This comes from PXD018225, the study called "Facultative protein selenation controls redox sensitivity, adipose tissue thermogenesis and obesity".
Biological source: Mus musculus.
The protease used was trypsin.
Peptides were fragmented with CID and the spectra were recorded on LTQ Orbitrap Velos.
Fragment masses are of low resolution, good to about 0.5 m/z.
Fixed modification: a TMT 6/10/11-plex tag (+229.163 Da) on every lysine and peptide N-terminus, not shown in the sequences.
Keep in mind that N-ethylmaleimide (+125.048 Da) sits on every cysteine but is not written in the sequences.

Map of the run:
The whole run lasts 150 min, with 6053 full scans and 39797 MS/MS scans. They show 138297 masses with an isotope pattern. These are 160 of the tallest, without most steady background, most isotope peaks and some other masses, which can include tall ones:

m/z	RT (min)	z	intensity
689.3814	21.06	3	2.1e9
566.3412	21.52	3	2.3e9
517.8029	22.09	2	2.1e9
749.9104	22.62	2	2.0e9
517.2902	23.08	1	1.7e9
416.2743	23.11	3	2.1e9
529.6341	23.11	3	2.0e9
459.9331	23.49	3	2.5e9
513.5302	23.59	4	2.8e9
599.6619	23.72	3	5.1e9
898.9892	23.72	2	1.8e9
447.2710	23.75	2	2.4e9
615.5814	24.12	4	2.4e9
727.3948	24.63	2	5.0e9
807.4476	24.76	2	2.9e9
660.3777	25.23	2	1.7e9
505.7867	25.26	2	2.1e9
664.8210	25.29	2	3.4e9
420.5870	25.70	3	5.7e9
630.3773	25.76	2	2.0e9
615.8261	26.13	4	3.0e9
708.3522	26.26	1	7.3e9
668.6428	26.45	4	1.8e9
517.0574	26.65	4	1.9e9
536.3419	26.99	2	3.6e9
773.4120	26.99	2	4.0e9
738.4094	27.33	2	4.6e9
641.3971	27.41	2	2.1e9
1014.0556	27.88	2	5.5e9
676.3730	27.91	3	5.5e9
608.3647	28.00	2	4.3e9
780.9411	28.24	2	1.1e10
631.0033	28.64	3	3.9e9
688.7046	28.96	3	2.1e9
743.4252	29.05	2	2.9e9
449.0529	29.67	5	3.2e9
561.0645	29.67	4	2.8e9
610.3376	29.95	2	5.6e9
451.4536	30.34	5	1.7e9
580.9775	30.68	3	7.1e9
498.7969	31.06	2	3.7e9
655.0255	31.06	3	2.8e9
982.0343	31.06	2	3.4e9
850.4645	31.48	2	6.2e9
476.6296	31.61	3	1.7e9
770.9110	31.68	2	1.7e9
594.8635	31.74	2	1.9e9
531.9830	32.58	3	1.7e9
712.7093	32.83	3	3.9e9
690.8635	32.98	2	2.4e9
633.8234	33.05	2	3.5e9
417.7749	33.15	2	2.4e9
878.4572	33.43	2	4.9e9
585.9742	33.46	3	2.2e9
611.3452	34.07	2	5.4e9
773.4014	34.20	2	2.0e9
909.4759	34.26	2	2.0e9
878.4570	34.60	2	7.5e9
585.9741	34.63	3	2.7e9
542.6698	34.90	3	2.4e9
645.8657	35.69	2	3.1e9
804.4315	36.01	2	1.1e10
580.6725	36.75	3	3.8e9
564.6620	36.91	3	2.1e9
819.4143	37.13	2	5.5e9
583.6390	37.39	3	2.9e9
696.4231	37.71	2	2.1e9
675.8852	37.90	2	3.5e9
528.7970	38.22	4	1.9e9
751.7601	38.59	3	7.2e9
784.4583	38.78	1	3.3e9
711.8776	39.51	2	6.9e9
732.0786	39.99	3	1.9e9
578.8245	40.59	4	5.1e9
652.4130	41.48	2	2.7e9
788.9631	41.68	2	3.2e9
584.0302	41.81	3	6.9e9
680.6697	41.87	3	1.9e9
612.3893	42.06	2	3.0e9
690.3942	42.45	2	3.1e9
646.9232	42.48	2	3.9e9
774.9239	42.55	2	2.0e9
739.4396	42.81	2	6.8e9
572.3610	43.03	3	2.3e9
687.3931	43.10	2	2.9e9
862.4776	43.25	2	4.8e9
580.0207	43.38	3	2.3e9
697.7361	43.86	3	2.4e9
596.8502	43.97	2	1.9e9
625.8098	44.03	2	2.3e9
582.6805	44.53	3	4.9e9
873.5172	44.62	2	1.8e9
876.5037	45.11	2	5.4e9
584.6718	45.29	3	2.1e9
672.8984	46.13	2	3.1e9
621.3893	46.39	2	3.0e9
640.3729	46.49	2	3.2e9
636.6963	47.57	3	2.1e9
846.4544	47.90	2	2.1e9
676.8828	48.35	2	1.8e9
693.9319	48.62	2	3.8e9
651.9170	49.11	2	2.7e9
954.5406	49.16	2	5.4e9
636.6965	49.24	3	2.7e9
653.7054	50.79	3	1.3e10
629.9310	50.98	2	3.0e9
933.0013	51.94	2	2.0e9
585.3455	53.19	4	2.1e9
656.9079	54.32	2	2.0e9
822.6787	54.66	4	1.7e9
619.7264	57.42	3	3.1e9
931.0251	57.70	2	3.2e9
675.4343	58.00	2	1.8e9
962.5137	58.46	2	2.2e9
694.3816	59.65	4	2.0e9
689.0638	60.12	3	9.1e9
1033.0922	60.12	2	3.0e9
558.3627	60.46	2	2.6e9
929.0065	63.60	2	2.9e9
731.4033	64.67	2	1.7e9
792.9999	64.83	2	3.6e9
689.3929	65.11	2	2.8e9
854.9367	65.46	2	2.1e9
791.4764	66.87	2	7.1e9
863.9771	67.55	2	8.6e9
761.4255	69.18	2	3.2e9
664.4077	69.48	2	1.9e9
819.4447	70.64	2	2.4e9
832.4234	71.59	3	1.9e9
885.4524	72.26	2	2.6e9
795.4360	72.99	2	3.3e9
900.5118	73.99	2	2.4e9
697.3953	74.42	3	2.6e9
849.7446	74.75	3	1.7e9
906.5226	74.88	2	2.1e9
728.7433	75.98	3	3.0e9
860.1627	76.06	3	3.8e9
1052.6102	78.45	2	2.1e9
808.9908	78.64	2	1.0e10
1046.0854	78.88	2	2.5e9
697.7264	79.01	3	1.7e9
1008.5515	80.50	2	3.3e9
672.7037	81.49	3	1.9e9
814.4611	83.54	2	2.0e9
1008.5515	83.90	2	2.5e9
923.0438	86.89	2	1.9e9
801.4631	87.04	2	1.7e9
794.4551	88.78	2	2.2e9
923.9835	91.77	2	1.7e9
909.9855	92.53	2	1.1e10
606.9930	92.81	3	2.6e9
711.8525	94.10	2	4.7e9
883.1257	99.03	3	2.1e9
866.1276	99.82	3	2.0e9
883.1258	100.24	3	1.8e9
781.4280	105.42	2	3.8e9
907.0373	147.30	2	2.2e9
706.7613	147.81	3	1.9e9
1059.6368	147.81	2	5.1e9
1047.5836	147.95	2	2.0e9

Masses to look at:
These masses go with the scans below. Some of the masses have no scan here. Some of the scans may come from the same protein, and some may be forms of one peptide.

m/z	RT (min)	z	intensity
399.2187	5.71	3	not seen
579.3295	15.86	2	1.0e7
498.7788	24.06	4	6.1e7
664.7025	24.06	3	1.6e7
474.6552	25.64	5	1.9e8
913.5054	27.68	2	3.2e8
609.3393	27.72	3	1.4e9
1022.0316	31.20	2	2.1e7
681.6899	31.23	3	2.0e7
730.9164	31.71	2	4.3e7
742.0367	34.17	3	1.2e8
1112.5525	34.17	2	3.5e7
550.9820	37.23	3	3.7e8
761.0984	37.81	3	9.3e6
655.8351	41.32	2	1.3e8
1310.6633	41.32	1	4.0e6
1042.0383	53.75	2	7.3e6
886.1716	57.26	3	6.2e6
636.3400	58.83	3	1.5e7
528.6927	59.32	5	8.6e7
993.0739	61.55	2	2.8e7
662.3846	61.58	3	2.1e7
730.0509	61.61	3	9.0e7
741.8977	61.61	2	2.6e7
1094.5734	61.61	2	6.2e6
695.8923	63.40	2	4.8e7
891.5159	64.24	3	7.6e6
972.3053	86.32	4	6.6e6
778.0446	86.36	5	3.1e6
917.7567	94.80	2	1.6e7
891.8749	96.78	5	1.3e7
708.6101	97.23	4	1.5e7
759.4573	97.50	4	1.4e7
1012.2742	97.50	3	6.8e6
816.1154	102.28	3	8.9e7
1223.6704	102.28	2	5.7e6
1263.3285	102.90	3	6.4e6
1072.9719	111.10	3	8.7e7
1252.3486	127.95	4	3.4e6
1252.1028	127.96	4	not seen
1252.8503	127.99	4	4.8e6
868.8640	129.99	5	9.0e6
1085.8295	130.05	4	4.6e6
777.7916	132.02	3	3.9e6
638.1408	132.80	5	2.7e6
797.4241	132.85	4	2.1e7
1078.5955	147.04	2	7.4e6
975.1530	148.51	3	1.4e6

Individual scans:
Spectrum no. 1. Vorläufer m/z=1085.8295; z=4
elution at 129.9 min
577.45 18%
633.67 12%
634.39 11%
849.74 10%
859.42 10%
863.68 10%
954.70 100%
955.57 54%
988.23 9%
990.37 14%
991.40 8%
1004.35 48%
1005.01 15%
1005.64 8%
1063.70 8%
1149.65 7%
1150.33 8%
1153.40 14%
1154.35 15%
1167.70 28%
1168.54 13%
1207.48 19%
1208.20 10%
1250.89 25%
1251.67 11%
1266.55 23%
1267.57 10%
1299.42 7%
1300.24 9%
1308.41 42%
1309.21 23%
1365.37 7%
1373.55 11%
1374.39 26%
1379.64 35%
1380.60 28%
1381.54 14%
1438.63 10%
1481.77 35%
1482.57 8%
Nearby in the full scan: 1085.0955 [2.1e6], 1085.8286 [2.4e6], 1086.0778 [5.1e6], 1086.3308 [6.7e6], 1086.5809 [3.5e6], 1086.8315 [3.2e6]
Annotated peaks:
ion	m/z
y11(2+)	849.74
y13(2+)	954.70
y14(2+)	1004.35
y16(2+)	1149.65
y17(2+)	1207.48
y18(2+)	1250.89
y19(2+)	1308.41
y20(2+)	1373.55
y22(2+)	1481.77
b6	859.42
b7	990.37
b8	1153.40
b8(2+)	577.45
b9	1266.55
b10	1379.64
b18(2+)	1167.70
y19-H2O(2+)	1299.42
b19-H2O(2+)	1208.20
a11	1438.63
b7 13C	991.40
b9 13C	1267.57
b10 13C	1380.60
Candidates: {"ENLASDMYLISQMDSDQYVPITTVANLDHIKK": "90%"}
Protein: La-related protein 4B (Larp4b, Q6A0A2)

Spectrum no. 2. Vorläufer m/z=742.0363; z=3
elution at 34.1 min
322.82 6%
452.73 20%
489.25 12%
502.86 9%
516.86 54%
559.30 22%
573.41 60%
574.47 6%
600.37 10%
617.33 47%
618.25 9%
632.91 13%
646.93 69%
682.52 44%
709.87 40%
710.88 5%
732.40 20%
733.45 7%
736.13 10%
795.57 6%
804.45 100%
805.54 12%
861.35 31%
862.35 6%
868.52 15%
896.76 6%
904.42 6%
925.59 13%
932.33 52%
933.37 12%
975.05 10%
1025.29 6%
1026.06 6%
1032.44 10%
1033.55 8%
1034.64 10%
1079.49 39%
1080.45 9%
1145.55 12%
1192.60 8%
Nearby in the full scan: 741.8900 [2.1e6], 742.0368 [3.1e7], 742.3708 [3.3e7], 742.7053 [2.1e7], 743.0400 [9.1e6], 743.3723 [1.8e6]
Annotated peaks:
ion	m/z
y5	489.25
y6	617.33
y7	732.40
y8	861.35
y9	932.33
y10	1079.49
y11	1192.60
b3(2+)	322.82
b5	904.42
b5(2+)	452.73
b6	1032.44
b6(2+)	516.86
b7	1145.55
b7(2+)	573.41
b8(2+)	646.93
b9(2+)	682.52
b11(2+)	804.45
b12(2+)	868.52
b13(2+)	896.76
b14(2+)	925.59
b15(2+)	975.05
b16(2+)	1025.29
y6-NH3	600.37
b11-H2O(2+)	795.57
precursor-H2O(3+)	736.13
y6 13C	618.25
y7 13C	733.45
y8 13C	862.35
y9 13C	933.37
b6 13C	1033.55
y10 13C	1080.45
Candidates: {"REEMEQLFAEDQGGVTR": "99%"}
Protein: Thyroid hormone receptor interactor 11 (Trip11, E9Q512)

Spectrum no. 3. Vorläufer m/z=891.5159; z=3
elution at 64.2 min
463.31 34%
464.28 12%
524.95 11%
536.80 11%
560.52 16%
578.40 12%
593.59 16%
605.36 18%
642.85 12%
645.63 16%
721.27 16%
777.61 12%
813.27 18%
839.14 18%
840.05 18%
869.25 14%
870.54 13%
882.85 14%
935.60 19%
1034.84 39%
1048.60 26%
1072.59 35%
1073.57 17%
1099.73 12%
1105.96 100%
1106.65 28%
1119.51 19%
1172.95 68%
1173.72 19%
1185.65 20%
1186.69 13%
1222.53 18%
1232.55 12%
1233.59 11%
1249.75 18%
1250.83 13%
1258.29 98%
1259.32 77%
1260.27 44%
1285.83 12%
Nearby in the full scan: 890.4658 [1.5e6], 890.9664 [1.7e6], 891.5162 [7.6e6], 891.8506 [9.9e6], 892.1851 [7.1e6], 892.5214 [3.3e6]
Annotated peaks:
ion	m/z
y2	463.31
y3	578.40
y4	935.60
y5	1072.59
y6	1185.65
y6(2+)	593.59
y9(2+)	721.27
y10(2+)	777.61
y11(2+)	813.27
y15(2+)	1034.84
y17(2+)	1172.95
b3	605.36
b7(2+)	524.95
b8	1119.51
b9	1232.55
b10(2+)	645.63
b16(2+)	1105.96
b7 or b15(2+)	1048.60
y2 13C	464.28
y5 13C	1073.57
y6 13C	1186.69
b9 13C	1233.59
Candidates: {"VFEANEEALGVVLHKDSK": "99%"}
Protein: Mitochondrial import inner membrane translocase subunit TIM44 (Timm44, O35857)

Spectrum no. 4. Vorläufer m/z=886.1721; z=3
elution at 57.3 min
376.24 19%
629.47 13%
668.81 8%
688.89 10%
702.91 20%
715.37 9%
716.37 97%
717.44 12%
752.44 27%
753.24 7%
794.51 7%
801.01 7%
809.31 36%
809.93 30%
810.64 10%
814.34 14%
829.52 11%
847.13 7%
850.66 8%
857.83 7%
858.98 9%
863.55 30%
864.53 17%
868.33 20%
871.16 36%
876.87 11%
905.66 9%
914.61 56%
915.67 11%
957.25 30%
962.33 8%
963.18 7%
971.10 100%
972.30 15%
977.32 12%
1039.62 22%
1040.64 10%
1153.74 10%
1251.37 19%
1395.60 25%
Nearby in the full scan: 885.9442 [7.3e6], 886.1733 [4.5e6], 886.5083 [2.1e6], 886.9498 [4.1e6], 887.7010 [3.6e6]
Annotated peaks:
ion	m/z
y1	376.24
y4	716.37
y5	829.52
y7	1039.62
y8	1153.74
b8(2+)	629.47
b9(2+)	702.91
b10(2+)	752.44
b11(2+)	809.31
b12(2+)	857.83
b13(2+)	914.61
b14(2+)	971.10
b13-H2O(2+)	905.66
y4 13C	717.44
y7 13C	1040.64
Candidates: {"DSENKGPAFVNPLIPENK": "90%"}
Protein: Acyl-coenzyme A thioesterase 9, mitochondrial (Acot9, Q9R0X4)

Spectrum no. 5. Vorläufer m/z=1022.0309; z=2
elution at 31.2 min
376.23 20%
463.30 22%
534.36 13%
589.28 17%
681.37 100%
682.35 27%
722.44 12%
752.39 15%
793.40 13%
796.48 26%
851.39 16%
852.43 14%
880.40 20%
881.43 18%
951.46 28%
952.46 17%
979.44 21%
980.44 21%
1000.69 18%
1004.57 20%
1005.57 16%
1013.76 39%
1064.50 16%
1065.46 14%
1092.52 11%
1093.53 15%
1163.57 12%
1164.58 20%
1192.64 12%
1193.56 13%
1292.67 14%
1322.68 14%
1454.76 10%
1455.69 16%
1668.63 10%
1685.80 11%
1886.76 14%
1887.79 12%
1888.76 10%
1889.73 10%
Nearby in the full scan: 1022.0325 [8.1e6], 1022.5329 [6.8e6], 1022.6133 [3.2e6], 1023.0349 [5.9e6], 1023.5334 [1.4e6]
Annotated peaks:
ion	m/z
y1	376.23
y4	722.44
y5	851.39
y6	979.44
y7	1092.52
y8	1163.57
y10	1454.76
b3	589.28
b4	752.39
b5	880.40
b6	951.46
b7	1064.50
b8	1192.64
a8	1164.58
b6 13C	952.46
Candidates: {"ETEYQALQETNMK": "99%"}
Protein: Thyroid hormone receptor interactor 11 (Trip11, E9Q512)

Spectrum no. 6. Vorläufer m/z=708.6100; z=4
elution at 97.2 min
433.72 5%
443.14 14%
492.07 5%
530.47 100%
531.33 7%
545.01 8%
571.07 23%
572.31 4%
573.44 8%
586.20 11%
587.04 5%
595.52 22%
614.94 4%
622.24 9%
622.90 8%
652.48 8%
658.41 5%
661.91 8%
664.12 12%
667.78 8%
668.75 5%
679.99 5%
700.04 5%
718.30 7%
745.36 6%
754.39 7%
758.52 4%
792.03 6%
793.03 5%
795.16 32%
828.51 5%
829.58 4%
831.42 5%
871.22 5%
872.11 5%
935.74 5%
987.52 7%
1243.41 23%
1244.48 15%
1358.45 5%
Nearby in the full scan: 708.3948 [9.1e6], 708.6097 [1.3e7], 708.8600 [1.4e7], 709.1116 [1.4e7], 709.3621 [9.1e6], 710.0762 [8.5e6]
Annotated peaks:
ion	m/z
y4	571.07
y5	718.30
y6	831.42
y9	1243.41
y9(2+)	622.24
y10	1358.45
y10(2+)	679.99
b6(2+)	545.01
b7(2+)	595.52
b8(2+)	664.12
b10(2+)	795.16
b13(3+)	667.78
a3	745.36
b10(3+) or y7(2+)	530.47
y9 13C	1244.48
Candidates: {"GKEAPFTHFDPSCLFPACR": "99%"}
Protein: Carbonic anhydrase 3 (Ca3, P16015)

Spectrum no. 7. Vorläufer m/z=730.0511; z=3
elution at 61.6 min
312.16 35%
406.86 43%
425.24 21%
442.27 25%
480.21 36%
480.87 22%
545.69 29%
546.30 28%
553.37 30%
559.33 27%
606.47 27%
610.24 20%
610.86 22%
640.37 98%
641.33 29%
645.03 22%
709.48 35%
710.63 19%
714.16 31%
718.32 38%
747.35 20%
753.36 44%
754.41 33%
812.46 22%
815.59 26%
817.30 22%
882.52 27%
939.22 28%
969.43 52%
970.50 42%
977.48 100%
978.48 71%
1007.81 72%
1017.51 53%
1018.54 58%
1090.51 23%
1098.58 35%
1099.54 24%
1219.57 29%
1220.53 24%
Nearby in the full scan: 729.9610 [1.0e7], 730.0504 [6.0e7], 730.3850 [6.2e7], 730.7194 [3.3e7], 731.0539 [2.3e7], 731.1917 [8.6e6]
Annotated peaks:
ion	m/z
y2	312.16
y3	425.24
y4	553.37
y5	640.37
y6	753.36
y8	969.43
y9	1098.58
y10(2+)	606.47
y14(2+)	815.59
b3	559.33
b5	747.35
b7	977.48
b8	1090.51
b8(2+)	545.69
b9	1219.57
b9(2+)	610.24
b11(2+)	718.32
b15(2+)	939.22
b16(2+)	1007.81
b10-H2O(2+)	645.03
b11-H2O(2+)	709.48
y7 or b14(2+)	882.52
y5 13C	641.33
b7 13C	978.48
y9 13C	1099.54
b9 13C	1220.53
Candidates: {"TLDSTTELESELSQLHR": "99%"}
Protein: Thyroid hormone receptor interactor 11 (Trip11, E9Q512)

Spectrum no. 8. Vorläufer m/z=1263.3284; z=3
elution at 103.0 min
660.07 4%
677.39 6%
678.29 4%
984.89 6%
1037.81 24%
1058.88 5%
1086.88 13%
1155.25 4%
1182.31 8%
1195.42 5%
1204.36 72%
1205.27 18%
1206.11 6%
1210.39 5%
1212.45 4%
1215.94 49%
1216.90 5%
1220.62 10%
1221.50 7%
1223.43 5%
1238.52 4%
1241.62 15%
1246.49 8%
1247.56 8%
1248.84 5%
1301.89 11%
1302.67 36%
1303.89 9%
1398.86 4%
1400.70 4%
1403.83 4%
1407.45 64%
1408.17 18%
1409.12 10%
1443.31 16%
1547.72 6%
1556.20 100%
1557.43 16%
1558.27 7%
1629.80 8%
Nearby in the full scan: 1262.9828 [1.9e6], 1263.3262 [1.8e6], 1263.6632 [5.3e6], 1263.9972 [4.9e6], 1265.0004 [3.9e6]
Annotated peaks: none
Candidates: not identified

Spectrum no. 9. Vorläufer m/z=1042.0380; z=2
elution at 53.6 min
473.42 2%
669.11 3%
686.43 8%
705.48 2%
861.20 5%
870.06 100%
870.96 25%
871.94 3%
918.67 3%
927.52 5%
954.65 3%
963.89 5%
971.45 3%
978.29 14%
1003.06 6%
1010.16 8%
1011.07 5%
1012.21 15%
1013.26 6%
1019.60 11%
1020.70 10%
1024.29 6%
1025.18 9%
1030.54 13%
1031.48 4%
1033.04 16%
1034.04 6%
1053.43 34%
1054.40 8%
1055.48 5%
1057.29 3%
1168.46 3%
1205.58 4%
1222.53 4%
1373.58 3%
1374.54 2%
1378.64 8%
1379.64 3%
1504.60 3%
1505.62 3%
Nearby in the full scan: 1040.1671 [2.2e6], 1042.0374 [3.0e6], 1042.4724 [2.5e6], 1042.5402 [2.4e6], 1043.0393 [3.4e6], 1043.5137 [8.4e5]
Annotated peaks:
ion	m/z
y8	1053.43
y9	1168.46
y11	1378.64
y14(2+)	870.06
b4	705.48
b7	1030.54
precursor-H2O(2+)	1033.04
b7 13C	1031.48
y8 13C	1054.40
y11 13C	1379.64
Candidates: {"N(deam)GFRPLDMNLYTQQR": "75%", "none of these": "25%"}
Protein: La-related protein 4B (Larp4b, Q6A0A2), if the peptide is right

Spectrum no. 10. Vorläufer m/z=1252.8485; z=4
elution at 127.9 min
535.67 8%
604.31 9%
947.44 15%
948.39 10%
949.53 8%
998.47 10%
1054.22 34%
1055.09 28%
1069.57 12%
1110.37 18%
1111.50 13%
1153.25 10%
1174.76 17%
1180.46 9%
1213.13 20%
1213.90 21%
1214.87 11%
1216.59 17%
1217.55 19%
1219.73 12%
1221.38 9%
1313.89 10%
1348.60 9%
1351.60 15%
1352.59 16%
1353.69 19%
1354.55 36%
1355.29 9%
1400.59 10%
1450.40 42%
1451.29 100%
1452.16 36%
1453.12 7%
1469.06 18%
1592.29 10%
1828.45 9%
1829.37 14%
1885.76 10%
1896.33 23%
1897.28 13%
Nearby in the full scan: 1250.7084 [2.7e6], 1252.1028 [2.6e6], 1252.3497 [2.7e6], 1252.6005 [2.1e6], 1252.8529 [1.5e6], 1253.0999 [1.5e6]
Annotated peaks:
ion	m/z
y2	604.31
y5	947.44
y6	1110.37
y8	1351.60
y16(2+)	1054.22
b8	998.47
b9	1069.57
b10	1216.59
b20(2+)	1213.90
b24(2+)	1450.40
y5 13C	948.39
y6 13C	1111.50
Candidates: {"ENGLNAGLAFPTGCSLNNCAAHYTPNAGDTTVLQYDDICK picked at isotope +3": "40%", "ENGLNAGLAFPTGCSLNNCAAHYTPN(deam)AGDTTVLQYDDICK picked at isotope +2": "15%", "ENGLNAGLAFPTGCSLN(deam)NCAAHYTPNAGDTTVLQYDDICK picked at isotope +2": "15%", "ENGLNAGLAFPTGCSLNN(deam)CAAHYTPNAGDTTVLQYDDICK picked at isotope +2": "15%", "none of these": "15%"}
Protein: Methionine aminopeptidase 2 (Metap2, O08663)

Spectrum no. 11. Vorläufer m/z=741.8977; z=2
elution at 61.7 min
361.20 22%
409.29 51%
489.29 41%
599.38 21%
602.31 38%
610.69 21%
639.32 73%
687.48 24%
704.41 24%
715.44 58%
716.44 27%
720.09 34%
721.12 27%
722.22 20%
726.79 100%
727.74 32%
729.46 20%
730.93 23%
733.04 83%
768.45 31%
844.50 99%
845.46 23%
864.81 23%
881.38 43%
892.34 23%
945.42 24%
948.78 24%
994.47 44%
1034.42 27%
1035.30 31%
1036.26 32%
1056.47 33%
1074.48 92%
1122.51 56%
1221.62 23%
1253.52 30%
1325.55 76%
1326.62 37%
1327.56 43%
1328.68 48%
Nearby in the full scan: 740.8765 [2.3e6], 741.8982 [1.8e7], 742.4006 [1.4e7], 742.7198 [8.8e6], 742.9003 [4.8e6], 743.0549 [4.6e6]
Annotated peaks:
ion	m/z
y3	409.29
y5	639.32
y6	768.45
y7	881.38
y8	994.47
y9	1122.51
b1	361.20
b2	489.29
b3	602.31
b4	715.44
b5	844.50
b6	945.42
b7	1074.48
b8	1221.62
b7-H2O	1056.47
a4	687.48
precursor-H2O(2+)	733.04
b4 13C	716.44
b5 13C	845.46
Candidates: {"MQLLETEFSR": "99%"}
Protein: Mitotic spindle assembly checkpoint protein MAD1 (Mad1l1, Q9WTX8)

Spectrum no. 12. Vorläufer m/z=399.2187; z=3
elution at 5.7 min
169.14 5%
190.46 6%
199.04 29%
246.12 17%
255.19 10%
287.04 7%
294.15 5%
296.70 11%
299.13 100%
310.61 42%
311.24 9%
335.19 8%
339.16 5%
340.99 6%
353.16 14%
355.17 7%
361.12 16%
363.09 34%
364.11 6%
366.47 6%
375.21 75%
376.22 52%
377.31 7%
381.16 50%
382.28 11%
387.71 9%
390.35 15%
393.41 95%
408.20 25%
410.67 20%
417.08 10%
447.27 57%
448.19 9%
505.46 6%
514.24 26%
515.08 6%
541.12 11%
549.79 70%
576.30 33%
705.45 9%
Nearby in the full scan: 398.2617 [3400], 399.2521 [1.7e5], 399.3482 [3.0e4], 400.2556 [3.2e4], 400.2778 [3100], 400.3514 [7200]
Annotated peaks:
ion	m/z
y2(2+)	246.12
y3(2+)	310.61
b1	361.12
b4	576.30
b5	705.45
b5(2+)	353.16
b6(2+)	410.67
precursor-H2O(3+)	393.41
Candidates: {"MAGSEDK": "98%"}
Protein: Glutaminyl-peptide cyclotransferase (Qpct, Q9CYK2)

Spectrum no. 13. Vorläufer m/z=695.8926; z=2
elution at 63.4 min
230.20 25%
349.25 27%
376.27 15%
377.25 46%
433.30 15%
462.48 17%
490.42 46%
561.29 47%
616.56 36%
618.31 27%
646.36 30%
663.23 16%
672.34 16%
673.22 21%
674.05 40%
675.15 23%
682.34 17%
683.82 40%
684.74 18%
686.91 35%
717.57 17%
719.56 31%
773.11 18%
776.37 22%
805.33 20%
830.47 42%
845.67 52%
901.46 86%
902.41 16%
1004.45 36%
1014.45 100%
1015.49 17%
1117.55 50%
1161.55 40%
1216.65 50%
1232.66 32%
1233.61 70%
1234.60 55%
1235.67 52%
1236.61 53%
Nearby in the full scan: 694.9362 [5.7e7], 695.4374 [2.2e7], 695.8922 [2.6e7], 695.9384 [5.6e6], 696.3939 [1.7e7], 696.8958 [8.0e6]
Annotated peaks:
ion	m/z
y5	672.34
y6	773.11
y7	830.47
y8	901.46
y9	1014.45
b1	377.25
b2	490.42
b3	561.29
b4	618.31
b5	719.56
b6	776.37
b7	1004.45
b8	1117.55
b9	1216.65
a1	349.25
a2	462.48
precursor-H2O(2+)	686.91
y8 13C	902.41
y9 13C	1015.49
Candidates: {"FIAGTGCLVR": "99%"}
Protein: Glycerol-3-phosphate phosphatase (Pgp, Q8CHP8)

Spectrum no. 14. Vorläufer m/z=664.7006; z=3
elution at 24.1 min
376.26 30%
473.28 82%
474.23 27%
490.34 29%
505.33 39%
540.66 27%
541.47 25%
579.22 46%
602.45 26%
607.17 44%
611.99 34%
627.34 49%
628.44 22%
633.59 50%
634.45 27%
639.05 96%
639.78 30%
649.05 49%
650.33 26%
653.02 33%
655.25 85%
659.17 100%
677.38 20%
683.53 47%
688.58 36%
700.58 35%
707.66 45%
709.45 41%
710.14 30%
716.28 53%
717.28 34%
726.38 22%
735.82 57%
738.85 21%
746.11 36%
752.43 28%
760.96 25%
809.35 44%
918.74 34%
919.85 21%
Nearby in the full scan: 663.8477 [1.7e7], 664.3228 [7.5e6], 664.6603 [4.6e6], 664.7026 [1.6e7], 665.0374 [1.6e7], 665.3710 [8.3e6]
Annotated peaks:
ion	m/z
y1	376.26
y2	490.34
y3	627.34
y4	726.38
y9(2+)	639.05
y10(2+)	707.66
b3	579.22
b4	716.28
b8(2+)	540.66
b10(2+)	683.53
b12(2+)	809.35
y3 13C	628.44
Candidates: {"YADHPPAVWVHNK": "99%"}
Protein: Oxidoreductase NAD-binding domain-containing protein 1 (Oxnad1, Q8VE38)

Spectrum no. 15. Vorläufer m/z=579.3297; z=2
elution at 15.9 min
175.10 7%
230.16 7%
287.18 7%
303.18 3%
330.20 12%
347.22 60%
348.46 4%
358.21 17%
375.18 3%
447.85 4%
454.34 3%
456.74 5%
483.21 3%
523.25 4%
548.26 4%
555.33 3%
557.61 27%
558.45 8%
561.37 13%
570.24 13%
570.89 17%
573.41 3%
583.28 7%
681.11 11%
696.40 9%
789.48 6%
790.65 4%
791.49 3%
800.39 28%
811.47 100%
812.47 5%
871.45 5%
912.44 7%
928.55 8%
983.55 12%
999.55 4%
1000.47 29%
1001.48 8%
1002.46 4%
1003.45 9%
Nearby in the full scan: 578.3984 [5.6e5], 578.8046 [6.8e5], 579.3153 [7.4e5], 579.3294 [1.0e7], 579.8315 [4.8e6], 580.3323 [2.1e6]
Annotated peaks:
ion	m/z
y1	175.10
y3	347.22
y7	800.39
y8	871.45
b1	287.18
b2	358.21
b4	583.28
b5	696.40
b6	811.47
b7	912.44
b8	983.55
a4	555.33
a2 or y3-NH3	330.20
precursor-H2O(2+)	570.24
b6 13C	812.47
Candidates: {"GAPQLDTAR": "99%"}
Protein: Fibulin-2 (Fbln2, P37889)

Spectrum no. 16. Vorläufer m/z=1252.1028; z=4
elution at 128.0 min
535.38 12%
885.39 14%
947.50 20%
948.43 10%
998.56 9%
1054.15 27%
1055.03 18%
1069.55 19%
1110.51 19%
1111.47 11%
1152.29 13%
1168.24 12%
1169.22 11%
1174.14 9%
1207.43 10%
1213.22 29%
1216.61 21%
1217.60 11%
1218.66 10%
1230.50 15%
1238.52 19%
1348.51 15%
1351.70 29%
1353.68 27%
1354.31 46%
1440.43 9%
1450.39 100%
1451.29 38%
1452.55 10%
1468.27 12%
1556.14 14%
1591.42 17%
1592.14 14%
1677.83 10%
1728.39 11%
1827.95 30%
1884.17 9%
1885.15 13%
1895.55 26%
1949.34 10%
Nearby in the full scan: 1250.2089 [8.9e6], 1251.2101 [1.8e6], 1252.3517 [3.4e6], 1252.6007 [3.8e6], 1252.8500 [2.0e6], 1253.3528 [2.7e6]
Annotated peaks:
ion	m/z
y5	947.50
y6	1110.51
y7	1238.52
y8	1351.70
y16(2+)	1054.15
y30(2+)	1895.55
b7	885.39
b8	998.56
b9	1069.55
b9(2+)	535.38
b10	1216.61
b24(2+)	1450.39
b26(2+)	1556.14
b27(2+)	1591.42
b32(2+)	1827.95
b33(2+)	1884.17
y5 13C	948.43
y6 13C	1111.47
b10 13C	1217.60
Candidates: {"ENGLNAGLAFPTGCSLNNCAAHYTPNAGDTTVLQYDDICK": "90%"}
Protein: Methionine aminopeptidase 2 (Metap2, O08663)

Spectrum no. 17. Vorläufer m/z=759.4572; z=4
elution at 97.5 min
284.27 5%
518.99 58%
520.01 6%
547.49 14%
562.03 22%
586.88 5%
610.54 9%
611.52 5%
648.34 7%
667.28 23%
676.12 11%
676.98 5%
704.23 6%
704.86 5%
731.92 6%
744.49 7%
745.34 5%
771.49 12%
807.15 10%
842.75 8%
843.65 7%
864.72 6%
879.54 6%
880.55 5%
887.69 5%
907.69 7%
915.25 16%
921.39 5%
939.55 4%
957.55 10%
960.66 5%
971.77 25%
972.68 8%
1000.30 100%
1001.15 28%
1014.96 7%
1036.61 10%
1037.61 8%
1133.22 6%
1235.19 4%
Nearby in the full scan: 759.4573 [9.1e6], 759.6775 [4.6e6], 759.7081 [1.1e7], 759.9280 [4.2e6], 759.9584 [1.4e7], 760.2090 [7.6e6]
Annotated peaks:
ion	m/z
y5	771.49
y7	939.55
y8	1036.61
y8(2+)	518.99
b15(2+)	879.54
b16(2+)	915.25
b18(2+)	1000.30
y9(2+) or b8(2+)	547.49
y18(2+) or b17(2+)	971.77
y8 13C	1037.61
Candidates: {"VTPWPVALPRPTAAAALGPPAPVQAK": "90%"}
Protein: Fibulin-2 (Fbln2, P37889)

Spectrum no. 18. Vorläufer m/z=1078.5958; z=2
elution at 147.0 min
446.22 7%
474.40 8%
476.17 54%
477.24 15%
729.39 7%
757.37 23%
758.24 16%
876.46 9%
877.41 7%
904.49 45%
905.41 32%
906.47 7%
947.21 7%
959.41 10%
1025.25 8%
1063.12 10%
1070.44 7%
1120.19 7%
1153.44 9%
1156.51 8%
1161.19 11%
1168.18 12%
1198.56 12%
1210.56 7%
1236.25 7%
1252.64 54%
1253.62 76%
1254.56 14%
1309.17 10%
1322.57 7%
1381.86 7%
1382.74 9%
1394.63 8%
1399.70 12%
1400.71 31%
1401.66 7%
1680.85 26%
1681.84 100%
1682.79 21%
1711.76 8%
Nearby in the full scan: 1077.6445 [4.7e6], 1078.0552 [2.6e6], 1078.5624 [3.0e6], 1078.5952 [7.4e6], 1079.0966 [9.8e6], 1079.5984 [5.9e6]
Annotated peaks:
ion	m/z
y9	959.41
y12	1252.64
y13	1399.70
y16	1680.85
b2	476.17
b5	757.37
b6	904.49
y13-H2O	1381.86
y13-NH3	1382.74
a5	729.39
a6	876.46
a8	1070.44
b2 13C	477.24
b6 13C	905.41
Candidates: {"MDPALFPPVPLFSGVPSR": "60%", "none of these": "40%"}
Protein: Mannosyl-oligosaccharide glucosidase (Mogs, Q80UM7), if the peptide is right

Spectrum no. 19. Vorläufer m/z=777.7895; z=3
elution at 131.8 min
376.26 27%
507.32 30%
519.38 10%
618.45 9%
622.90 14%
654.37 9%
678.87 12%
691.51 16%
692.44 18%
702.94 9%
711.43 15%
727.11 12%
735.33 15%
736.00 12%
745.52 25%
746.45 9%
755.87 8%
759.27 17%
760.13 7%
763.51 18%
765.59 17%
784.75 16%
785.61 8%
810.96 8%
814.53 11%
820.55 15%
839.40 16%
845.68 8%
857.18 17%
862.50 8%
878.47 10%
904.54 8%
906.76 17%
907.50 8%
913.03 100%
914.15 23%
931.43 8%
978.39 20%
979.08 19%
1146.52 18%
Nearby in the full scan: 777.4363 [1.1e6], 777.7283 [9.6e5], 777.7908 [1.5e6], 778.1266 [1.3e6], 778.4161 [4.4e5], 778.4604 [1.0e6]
Annotated peaks:
ion	m/z
y1	376.26
y2	507.32
y4	692.44
y5	763.51
y6	862.50
b6	931.43
b8	1146.52
b10(2+)	678.87
b11(2+)	735.33
b13(2+)	820.55
b15(2+)	913.03
y5-H2O	745.52
y12-H2O(2+)	765.59
b4-NH3	654.37
Candidates: {"AQLELFSQPLLVANAMK": "99%"}
Protein: Hyccin 2 (Hycc2, Q8C729)

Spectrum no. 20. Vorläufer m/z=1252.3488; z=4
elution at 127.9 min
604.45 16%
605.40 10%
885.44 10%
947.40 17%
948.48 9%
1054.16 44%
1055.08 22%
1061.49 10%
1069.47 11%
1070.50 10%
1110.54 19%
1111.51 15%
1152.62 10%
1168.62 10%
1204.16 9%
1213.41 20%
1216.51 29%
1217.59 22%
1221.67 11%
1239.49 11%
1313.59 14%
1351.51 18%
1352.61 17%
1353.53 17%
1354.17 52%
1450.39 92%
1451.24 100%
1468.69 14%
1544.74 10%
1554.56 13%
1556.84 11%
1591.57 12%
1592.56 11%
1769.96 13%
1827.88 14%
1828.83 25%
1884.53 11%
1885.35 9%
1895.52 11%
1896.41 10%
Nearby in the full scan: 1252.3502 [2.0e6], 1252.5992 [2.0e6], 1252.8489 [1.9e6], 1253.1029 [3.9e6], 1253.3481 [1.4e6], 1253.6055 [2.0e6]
Annotated peaks:
ion	m/z
y2	604.45
y5	947.40
y6	1110.54
y8	1351.51
y16(2+)	1054.16
y30(2+)	1895.52
b7	885.44
b9	1069.47
b10	1216.51
b11	1313.59
b27(2+)	1591.57
b32(2+)	1827.88
b33(2+)	1884.53
y24-H2O(2+)	1544.74
b24(2+) or y9	1450.39
y5 13C	948.48
y6 13C	1111.51
b10 13C	1217.59
y8 13C	1352.61
Candidates: {"ENGLNAGLAFPTGCSLNNCAAHYTPNAGDTTVLQYDDICK picked at isotope +1": "80%", "ENGLNAGLAFPTGCSLNNCAAHYTPNAGDTTVLQ(deam)YDDICK": "10%", "none of these": "10%"}
Protein: Methionine aminopeptidase 2 (Metap2, O08663)

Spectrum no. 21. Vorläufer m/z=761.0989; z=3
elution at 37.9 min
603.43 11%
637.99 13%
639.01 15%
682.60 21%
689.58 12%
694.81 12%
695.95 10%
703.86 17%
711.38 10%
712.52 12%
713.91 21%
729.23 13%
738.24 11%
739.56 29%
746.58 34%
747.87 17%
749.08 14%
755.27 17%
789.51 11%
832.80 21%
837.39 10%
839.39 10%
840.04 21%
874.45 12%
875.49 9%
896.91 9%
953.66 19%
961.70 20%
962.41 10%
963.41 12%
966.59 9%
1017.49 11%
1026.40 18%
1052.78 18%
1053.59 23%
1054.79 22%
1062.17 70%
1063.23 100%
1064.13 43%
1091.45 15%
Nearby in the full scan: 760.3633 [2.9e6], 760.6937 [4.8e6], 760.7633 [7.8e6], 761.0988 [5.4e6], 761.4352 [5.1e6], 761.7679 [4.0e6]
Annotated peaks:
ion	m/z
y3	603.43
y5	789.51
y7(2+)	637.99
y8(2+)	711.38
y10(2+)	832.80
y12(2+)	961.70
b7(2+)	682.60
b8(2+)	746.58
b10(2+)	839.39
Candidates: {"EEEELFKQGELNK picked at isotope +1": "99%"}
Protein: Acyl-coenzyme A thioesterase 9, mitochondrial (Acot9, Q9R0X4)

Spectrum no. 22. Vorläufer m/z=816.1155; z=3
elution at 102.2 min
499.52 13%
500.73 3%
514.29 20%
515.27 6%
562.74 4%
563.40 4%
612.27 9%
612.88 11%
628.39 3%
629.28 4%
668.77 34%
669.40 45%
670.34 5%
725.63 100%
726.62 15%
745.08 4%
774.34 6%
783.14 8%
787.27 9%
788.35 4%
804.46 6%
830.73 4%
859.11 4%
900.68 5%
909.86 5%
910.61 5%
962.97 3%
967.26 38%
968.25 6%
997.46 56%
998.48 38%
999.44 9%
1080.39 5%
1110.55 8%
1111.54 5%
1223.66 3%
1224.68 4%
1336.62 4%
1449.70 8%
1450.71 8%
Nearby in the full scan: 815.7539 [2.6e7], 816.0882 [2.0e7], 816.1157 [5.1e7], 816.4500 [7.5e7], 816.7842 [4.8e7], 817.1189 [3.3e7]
Annotated peaks:
ion	m/z
y4	514.29
y5	629.28
y7	787.27
y9	997.46
y9(2+)	499.52
y10	1110.55
y14(2+)	783.14
b7(2+)	562.74
b9	1336.62
b9(2+)	668.77
b10	1449.70
b10(2+)	725.63
b13(2+)	859.11
b15(2+)	967.26
y4 13C	515.27
y7 13C	788.35
y9 13C	998.48
y10 13C	1111.54
b10 13C	1450.71
Candidates: {"MRDSYIEVLLPLGTDPELR": "99%"}
Protein: Acyl-coenzyme A thioesterase 9, mitochondrial (Acot9, Q9R0X4)

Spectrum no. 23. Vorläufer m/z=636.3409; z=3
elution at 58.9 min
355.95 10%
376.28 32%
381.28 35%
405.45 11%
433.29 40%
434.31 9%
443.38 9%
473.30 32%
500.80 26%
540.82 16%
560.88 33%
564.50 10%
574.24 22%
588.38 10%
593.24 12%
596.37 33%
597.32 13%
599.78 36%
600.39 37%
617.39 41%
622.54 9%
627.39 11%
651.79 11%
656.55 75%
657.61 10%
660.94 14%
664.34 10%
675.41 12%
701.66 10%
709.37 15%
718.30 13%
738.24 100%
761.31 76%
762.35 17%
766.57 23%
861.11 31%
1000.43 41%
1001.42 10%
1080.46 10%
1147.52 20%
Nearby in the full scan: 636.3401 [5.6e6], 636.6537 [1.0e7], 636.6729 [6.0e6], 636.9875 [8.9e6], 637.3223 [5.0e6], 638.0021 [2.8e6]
Annotated peaks:
ion	m/z
y1	376.28
y2	433.29
y3	596.37
y4	709.37
b7(2+)	564.50
b8(2+)	599.78
b9(2+)	656.55
b10(2+)	738.24
b11(2+)	766.57
y2 13C	434.31
y3 13C	597.32
Candidates: {"LCDPSEQALYGK": "90%"}
Protein: Mitochondrial amidoxime-reducing component 1 (Mtarc1, Q9CW42)

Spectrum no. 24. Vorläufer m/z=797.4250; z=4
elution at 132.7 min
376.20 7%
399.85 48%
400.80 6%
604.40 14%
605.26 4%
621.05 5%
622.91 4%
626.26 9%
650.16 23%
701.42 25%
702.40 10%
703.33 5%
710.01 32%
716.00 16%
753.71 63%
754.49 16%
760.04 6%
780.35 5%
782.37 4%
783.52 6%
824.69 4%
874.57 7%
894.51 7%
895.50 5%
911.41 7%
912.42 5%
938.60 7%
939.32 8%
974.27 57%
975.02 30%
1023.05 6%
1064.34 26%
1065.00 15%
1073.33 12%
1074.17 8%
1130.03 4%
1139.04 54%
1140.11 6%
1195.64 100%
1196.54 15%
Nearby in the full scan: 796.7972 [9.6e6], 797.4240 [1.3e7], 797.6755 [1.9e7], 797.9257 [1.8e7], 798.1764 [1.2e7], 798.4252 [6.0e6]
Annotated peaks:
ion	m/z
y1	376.20
y2	604.40
y3	701.42
y4(2+)	399.85
y5	911.41
y8(2+)	621.05
b10(2+)	650.16
b13(2+)	824.69
b15(2+)	938.60
b16(2+)	974.27
b18(2+)	1073.33
b19(2+)	1139.04
y4-H2O	780.35
b18-H2O(2+)	1064.34
y2 13C	605.26
y3 13C	702.40
Candidates: {"LDGHELPPPISFDVEAPTMLPPCK": "90%"}
Protein: Nuclear RNA export factor 1 (Nxf1, Q99JX7)

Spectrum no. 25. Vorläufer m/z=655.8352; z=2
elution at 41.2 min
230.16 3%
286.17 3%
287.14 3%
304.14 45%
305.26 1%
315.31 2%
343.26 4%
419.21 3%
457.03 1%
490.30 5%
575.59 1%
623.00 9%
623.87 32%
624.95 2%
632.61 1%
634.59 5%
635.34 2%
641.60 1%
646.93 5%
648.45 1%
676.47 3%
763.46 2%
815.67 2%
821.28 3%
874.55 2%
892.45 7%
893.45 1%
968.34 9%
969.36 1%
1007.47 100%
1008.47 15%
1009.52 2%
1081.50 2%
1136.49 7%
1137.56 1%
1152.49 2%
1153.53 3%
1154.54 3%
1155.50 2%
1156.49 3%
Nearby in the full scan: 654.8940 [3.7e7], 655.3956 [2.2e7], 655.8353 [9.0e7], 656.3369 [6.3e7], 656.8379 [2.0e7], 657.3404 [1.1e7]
Annotated peaks:
ion	m/z
y2	304.14
y3	419.21
y6	821.28
y7	968.34
b1	343.26
b2	490.30
b3	676.47
b4	763.46
b5	892.45
b6	1007.47
b7	1136.49
y2-H2O	286.17
y2-NH3	287.14
precursor-H2O(2+)	646.93
b5 13C	893.45
y7 13C	969.36
b6 13C	1008.47
b7 13C	1137.56
Candidates: {"LFWSEDER": "99%"}
Protein: Phenylalanine--tRNA ligase, mitochondrial (Fars2, Q99M01)

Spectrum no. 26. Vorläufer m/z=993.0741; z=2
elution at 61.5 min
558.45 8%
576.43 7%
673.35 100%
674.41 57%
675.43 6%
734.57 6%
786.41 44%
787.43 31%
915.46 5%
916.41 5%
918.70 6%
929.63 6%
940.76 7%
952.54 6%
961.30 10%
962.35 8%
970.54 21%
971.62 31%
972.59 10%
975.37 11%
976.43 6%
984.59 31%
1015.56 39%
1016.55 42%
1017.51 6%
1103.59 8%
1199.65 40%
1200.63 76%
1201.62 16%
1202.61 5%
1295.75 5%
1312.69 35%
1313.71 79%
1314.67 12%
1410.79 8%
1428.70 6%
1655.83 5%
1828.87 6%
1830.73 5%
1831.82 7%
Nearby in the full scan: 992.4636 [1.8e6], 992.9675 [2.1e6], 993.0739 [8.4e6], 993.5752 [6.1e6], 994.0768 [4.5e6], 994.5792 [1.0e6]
Annotated peaks:
ion	m/z
y3	576.43
y5	734.57
y7	918.70
y8	1015.56
y10	1199.65
y11	1312.69
b5	673.35
b6	786.41
b8	970.54
y11-NH3	1295.75
y12-NH3	1410.79
b8-H2O	952.54
b4 or y3-H2O	558.45
b5 13C	674.41
Candidates: {"TGGLDLPSPPSGTSLK": "90%"}
Protein: Procollagen C-endopeptidase enhancer 1 (Pcolce, Q61398)

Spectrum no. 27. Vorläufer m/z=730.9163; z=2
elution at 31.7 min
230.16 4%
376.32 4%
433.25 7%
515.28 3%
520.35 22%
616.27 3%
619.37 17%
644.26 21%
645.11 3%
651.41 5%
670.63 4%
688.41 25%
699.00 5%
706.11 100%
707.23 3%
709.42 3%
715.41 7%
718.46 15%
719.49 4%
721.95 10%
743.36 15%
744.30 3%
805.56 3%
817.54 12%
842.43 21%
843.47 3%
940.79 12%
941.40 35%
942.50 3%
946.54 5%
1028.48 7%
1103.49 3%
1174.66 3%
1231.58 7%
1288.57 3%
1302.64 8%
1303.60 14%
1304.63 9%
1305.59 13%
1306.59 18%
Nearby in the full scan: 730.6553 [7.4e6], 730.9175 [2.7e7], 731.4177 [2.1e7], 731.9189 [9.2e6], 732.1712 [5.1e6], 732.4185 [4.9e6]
Annotated peaks:
ion	m/z
y1	376.32
y2	433.25
y3	520.35
y4	619.37
y5	718.46
y6	817.54
y7	946.54
y8	1174.66
b2	515.28
b3	644.26
b4	743.36
b5	842.43
b6	941.40
b7	1028.48
a3	616.27
a4	715.41
precursor-H2O(2+)	721.95
b3 13C	645.11
y5 13C	719.49
b4 13C	744.30
b5 13C	843.47
b6 13C	942.50
Candidates: {"GCEVVVSGK": "99%"}
Protein: Small ribosomal subunit protein uS3 (Rps3, P62908)

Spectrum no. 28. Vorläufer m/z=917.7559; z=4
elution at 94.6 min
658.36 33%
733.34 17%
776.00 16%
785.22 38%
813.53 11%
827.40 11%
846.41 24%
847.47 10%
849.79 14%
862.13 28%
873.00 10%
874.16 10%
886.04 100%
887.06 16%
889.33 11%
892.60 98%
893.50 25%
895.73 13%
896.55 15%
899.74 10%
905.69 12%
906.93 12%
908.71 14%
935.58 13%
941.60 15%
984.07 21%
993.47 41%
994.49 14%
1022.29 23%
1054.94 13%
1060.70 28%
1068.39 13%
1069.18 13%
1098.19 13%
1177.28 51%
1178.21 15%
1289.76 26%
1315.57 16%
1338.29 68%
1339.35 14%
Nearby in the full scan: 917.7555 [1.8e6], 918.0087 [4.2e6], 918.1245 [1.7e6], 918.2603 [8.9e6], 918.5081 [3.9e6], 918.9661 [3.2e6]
Annotated peaks: none
Candidates: unassigned

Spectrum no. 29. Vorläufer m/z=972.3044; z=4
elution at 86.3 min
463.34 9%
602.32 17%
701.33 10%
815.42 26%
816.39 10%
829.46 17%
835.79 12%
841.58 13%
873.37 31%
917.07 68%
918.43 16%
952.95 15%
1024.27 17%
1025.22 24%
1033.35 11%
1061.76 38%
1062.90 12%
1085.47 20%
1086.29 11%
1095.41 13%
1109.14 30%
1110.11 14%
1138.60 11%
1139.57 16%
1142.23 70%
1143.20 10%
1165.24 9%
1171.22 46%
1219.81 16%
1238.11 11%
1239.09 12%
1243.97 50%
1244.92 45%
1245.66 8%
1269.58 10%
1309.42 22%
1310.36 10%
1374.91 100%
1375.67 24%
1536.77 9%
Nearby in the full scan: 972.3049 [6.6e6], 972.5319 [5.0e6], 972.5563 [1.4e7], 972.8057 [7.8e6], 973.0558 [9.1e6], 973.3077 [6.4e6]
Annotated peaks:
ion	m/z
y15(3+)	841.58
y17(2+)	1374.91
y20(2+)	1536.77
b4	602.32
b5	701.33
b6	815.42
b9	1138.60
b13(2+)	918.43
b21(3+)	1033.35
b25(3+)	1171.22
y17(3+) or y6	917.07
b23(3+) or y22(3+)	1095.41
b6 13C	816.39
Candidates: {"GPAFVNPLIPENKEEEELFKQGELNK": "90%"}
Protein: Acyl-coenzyme A thioesterase 9, mitochondrial (Acot9, Q9R0X4)

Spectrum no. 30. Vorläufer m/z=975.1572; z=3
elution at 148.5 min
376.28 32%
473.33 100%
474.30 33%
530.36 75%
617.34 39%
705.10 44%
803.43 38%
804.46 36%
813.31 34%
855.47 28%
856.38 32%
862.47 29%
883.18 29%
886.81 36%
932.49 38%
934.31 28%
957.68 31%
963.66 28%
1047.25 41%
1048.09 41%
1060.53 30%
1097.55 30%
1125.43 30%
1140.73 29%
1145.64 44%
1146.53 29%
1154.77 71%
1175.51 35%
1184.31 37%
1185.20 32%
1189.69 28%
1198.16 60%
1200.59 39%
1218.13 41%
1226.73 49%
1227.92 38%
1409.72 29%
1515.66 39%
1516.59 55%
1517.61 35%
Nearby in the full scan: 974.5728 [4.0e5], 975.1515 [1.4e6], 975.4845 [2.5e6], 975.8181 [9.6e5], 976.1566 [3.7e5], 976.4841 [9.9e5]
Annotated peaks:
ion	m/z
y6	1060.53
y7	1175.51
y10	1516.59
y19-H2O(2+)	1189.69
y10 13C	1517.61
Candidates: {"ANLSSDEDGSSDDEPDGGGKKR": "30%", "FCQTLLEELEHFEQSDM(ox)PK": "5%", "none of these": "65%"}
Protein: Transcriptional regulator ATRX (Atrx, Q61687), if the peptide is right

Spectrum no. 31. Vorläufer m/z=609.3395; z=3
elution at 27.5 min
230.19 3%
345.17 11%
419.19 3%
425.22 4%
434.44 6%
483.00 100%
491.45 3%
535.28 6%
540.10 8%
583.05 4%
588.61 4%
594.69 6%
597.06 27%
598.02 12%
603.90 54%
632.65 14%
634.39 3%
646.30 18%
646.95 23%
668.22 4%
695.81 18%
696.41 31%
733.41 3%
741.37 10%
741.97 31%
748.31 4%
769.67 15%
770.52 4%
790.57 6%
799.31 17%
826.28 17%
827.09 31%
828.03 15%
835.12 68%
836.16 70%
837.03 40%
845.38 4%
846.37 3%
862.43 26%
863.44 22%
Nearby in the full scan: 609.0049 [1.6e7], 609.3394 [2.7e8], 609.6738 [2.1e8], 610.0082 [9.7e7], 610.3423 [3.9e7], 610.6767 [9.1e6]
Annotated peaks:
ion	m/z
y4	535.28
y5	634.39
y6	748.31
y7	862.43
y10(2+)	741.37
b1	345.17
b3(2+)	425.22
b4(2+)	483.00
b5(2+)	540.10
b6(2+)	597.06
b7(2+)	646.30
b8(2+)	695.81
b9(2+)	769.67
b10(2+)	826.28
y3-NH3	419.19
y7-NH3	845.38
Candidates: {"DFKDNNVVFNR": "99%"}
Protein: Mitochondrial import inner membrane translocase subunit TIM44 (Timm44, O35857)

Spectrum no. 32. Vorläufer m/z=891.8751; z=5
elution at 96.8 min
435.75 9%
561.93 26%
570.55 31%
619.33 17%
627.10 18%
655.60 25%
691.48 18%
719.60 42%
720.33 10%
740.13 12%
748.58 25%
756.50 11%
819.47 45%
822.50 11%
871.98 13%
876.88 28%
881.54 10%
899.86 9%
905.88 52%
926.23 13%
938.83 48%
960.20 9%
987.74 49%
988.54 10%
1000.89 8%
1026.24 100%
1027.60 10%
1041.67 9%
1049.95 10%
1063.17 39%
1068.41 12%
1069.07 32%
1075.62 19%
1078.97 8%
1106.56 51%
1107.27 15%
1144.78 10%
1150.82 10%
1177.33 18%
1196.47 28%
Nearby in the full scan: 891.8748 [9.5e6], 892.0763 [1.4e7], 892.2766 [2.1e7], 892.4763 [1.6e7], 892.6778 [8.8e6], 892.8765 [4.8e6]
Annotated peaks:
ion	m/z
y7(2+)	655.60
y15(3+)	819.47
y17(3+)	876.88
y18(3+)	905.88
y19(3+)	938.83
y20(3+)	987.74
y21(3+)	1026.24
y23(3+)	1106.56
y24(3+)	1144.78
y25(3+)	1177.33
b3	619.33
b4	756.50
b5(2+)	435.75
b8(2+)	570.55
b9(2+)	627.10
b11(2+)	748.58
b16(2+)	1000.89
b19(2+)	1150.82
Candidates: {"EFLHNGPDLQDFVSGDLADKSTWDEYKGNLK": "99%"}
Protein: Lipoyl synthase, mitochondrial (Lias, Q99M04)

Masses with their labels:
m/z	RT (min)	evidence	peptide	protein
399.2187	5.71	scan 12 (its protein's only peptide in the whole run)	MAGSEDK	Qpct (rests on one peptide)
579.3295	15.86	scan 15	GAPQLDTAR	Fbln2
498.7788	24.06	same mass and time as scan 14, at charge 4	YADHPPAVWVHNK	Oxnad1
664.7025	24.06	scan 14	YADHPPAVWVHNK	Oxnad1
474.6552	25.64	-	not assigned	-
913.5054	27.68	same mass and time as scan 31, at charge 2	DFKDNNVVFNR	Timm44
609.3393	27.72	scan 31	DFKDNNVVFNR	Timm44
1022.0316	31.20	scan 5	ETEYQALQETNMK	Trip11
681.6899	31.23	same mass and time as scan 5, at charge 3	ETEYQALQETNMK	Trip11
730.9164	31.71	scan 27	GCEVVVSGK	Rps3
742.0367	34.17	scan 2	REEMEQLFAEDQGGVTR	Trip11
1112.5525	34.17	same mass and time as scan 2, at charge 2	REEMEQLFAEDQGGVTR	Trip11
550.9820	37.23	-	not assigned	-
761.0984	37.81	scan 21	EEEELFKQGELNK picked at isotope +1	Acot9
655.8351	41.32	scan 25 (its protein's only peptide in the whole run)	LFWSEDER	Fars2 (rests on one peptide)
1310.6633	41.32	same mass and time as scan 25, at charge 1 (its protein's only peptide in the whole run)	LFWSEDER	Fars2 (rests on one peptide)
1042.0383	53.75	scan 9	N(deam)GFRPLDMNLYTQQR (uncertain)	Larp4b, if the peptide is right
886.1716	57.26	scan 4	DSENKGPAFVNPLIPENK	Acot9
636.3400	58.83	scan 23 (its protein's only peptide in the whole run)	LCDPSEQALYGK	Mtarc1 (rests on one peptide)
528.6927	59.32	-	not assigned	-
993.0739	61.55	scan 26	TGGLDLPSPPSGTSLK	Pcolce
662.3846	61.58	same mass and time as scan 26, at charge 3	TGGLDLPSPPSGTSLK	Pcolce
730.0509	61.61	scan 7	TLDSTTELESELSQLHR	Trip11
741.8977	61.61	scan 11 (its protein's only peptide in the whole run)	MQLLETEFSR	Mad1l1 (rests on one peptide)
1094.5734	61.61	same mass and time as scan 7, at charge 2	TLDSTTELESELSQLHR	Trip11
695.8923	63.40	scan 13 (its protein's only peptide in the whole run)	FIAGTGCLVR	Pgp (rests on one peptide)
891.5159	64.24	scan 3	VFEANEEALGVVLHKDSK	Timm44
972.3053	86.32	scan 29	GPAFVNPLIPENKEEEELFKQGELNK	Acot9
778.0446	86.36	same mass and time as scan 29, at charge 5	GPAFVNPLIPENKEEEELFKQGELNK	Acot9
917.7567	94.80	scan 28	not assigned	-
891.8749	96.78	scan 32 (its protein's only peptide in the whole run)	EFLHNGPDLQDFVSGDLADKSTWDEYKGNLK	Lias (rests on one peptide)
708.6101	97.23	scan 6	GKEAPFTHFDPSCLFPACR	Ca3
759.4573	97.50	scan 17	VTPWPVALPRPTAAAALGPPAPVQAK	Fbln2
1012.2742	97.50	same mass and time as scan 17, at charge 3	VTPWPVALPRPTAAAALGPPAPVQAK	Fbln2
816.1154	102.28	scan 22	MRDSYIEVLLPLGTDPELR	Acot9
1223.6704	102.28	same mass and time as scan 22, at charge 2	MRDSYIEVLLPLGTDPELR	Acot9
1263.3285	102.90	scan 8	not assigned	-
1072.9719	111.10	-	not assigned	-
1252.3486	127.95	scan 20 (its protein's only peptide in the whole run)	ENGLNAGLAFPTGCSLNNCAAHYTPNAGDTTVLQYDDICK picked at isotope +1 (modification uncertain)	Metap2 (rests on one peptide)
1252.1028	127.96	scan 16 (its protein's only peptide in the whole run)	ENGLNAGLAFPTGCSLNNCAAHYTPNAGDTTVLQYDDICK	Metap2 (rests on one peptide)
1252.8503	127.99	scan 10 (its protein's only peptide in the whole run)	ENGLNAGLAFPTGCSLNNCAAHYTPNAGDTTVLQYDDICK picked at isotope +3 (uncertain)	Metap2 (rests on one peptide)
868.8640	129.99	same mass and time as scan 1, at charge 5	ENLASDMYLISQMDSDQYVPITTVANLDHIKK	Larp4b
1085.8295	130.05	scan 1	ENLASDMYLISQMDSDQYVPITTVANLDHIKK	Larp4b
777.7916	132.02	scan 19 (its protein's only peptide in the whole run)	AQLELFSQPLLVANAMK	Hycc2 (rests on one peptide)
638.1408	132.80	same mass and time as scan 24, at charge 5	LDGHELPPPISFDVEAPTMLPPCK	Nxf1
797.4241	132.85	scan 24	LDGHELPPPISFDVEAPTMLPPCK	Nxf1
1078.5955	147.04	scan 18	MDPALFPPVPLFSGVPSR (uncertain)	Mogs, if the peptide is right
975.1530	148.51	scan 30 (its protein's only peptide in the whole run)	ANLSSDEDGSSDDEPDGGGKKR (only a guess)	Atrx, if the peptide is right (rests on one peptide)

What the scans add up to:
- Scans 2, 5 and 7: 3 peptides of Thyroid hormone receptor interactor 11 (Trip11, E9Q512). These scans cover residues 884-900, 1473-1485 and 1811-1827 of its 1976 residues.
- Scans 3 and 31: 2 peptides of Mitochondrial import inner membrane translocase subunit TIM44 (Timm44, O35857). These scans cover residues 223-240 and 247-257 of its 452 residues.
- Scans 4, 21, 22 and 29: 4 peptides of Acyl-coenzyme A thioesterase 9, mitochondrial (Acot9, Q9R0X4). These scans cover residues 82-100 and 207-237 of its 439 residues.
- Scans 15 and 17: 2 peptides of Fibulin-2 (Fbln2, P37889). These scans cover residues 238-263 and 639-647 of its 1221 residues.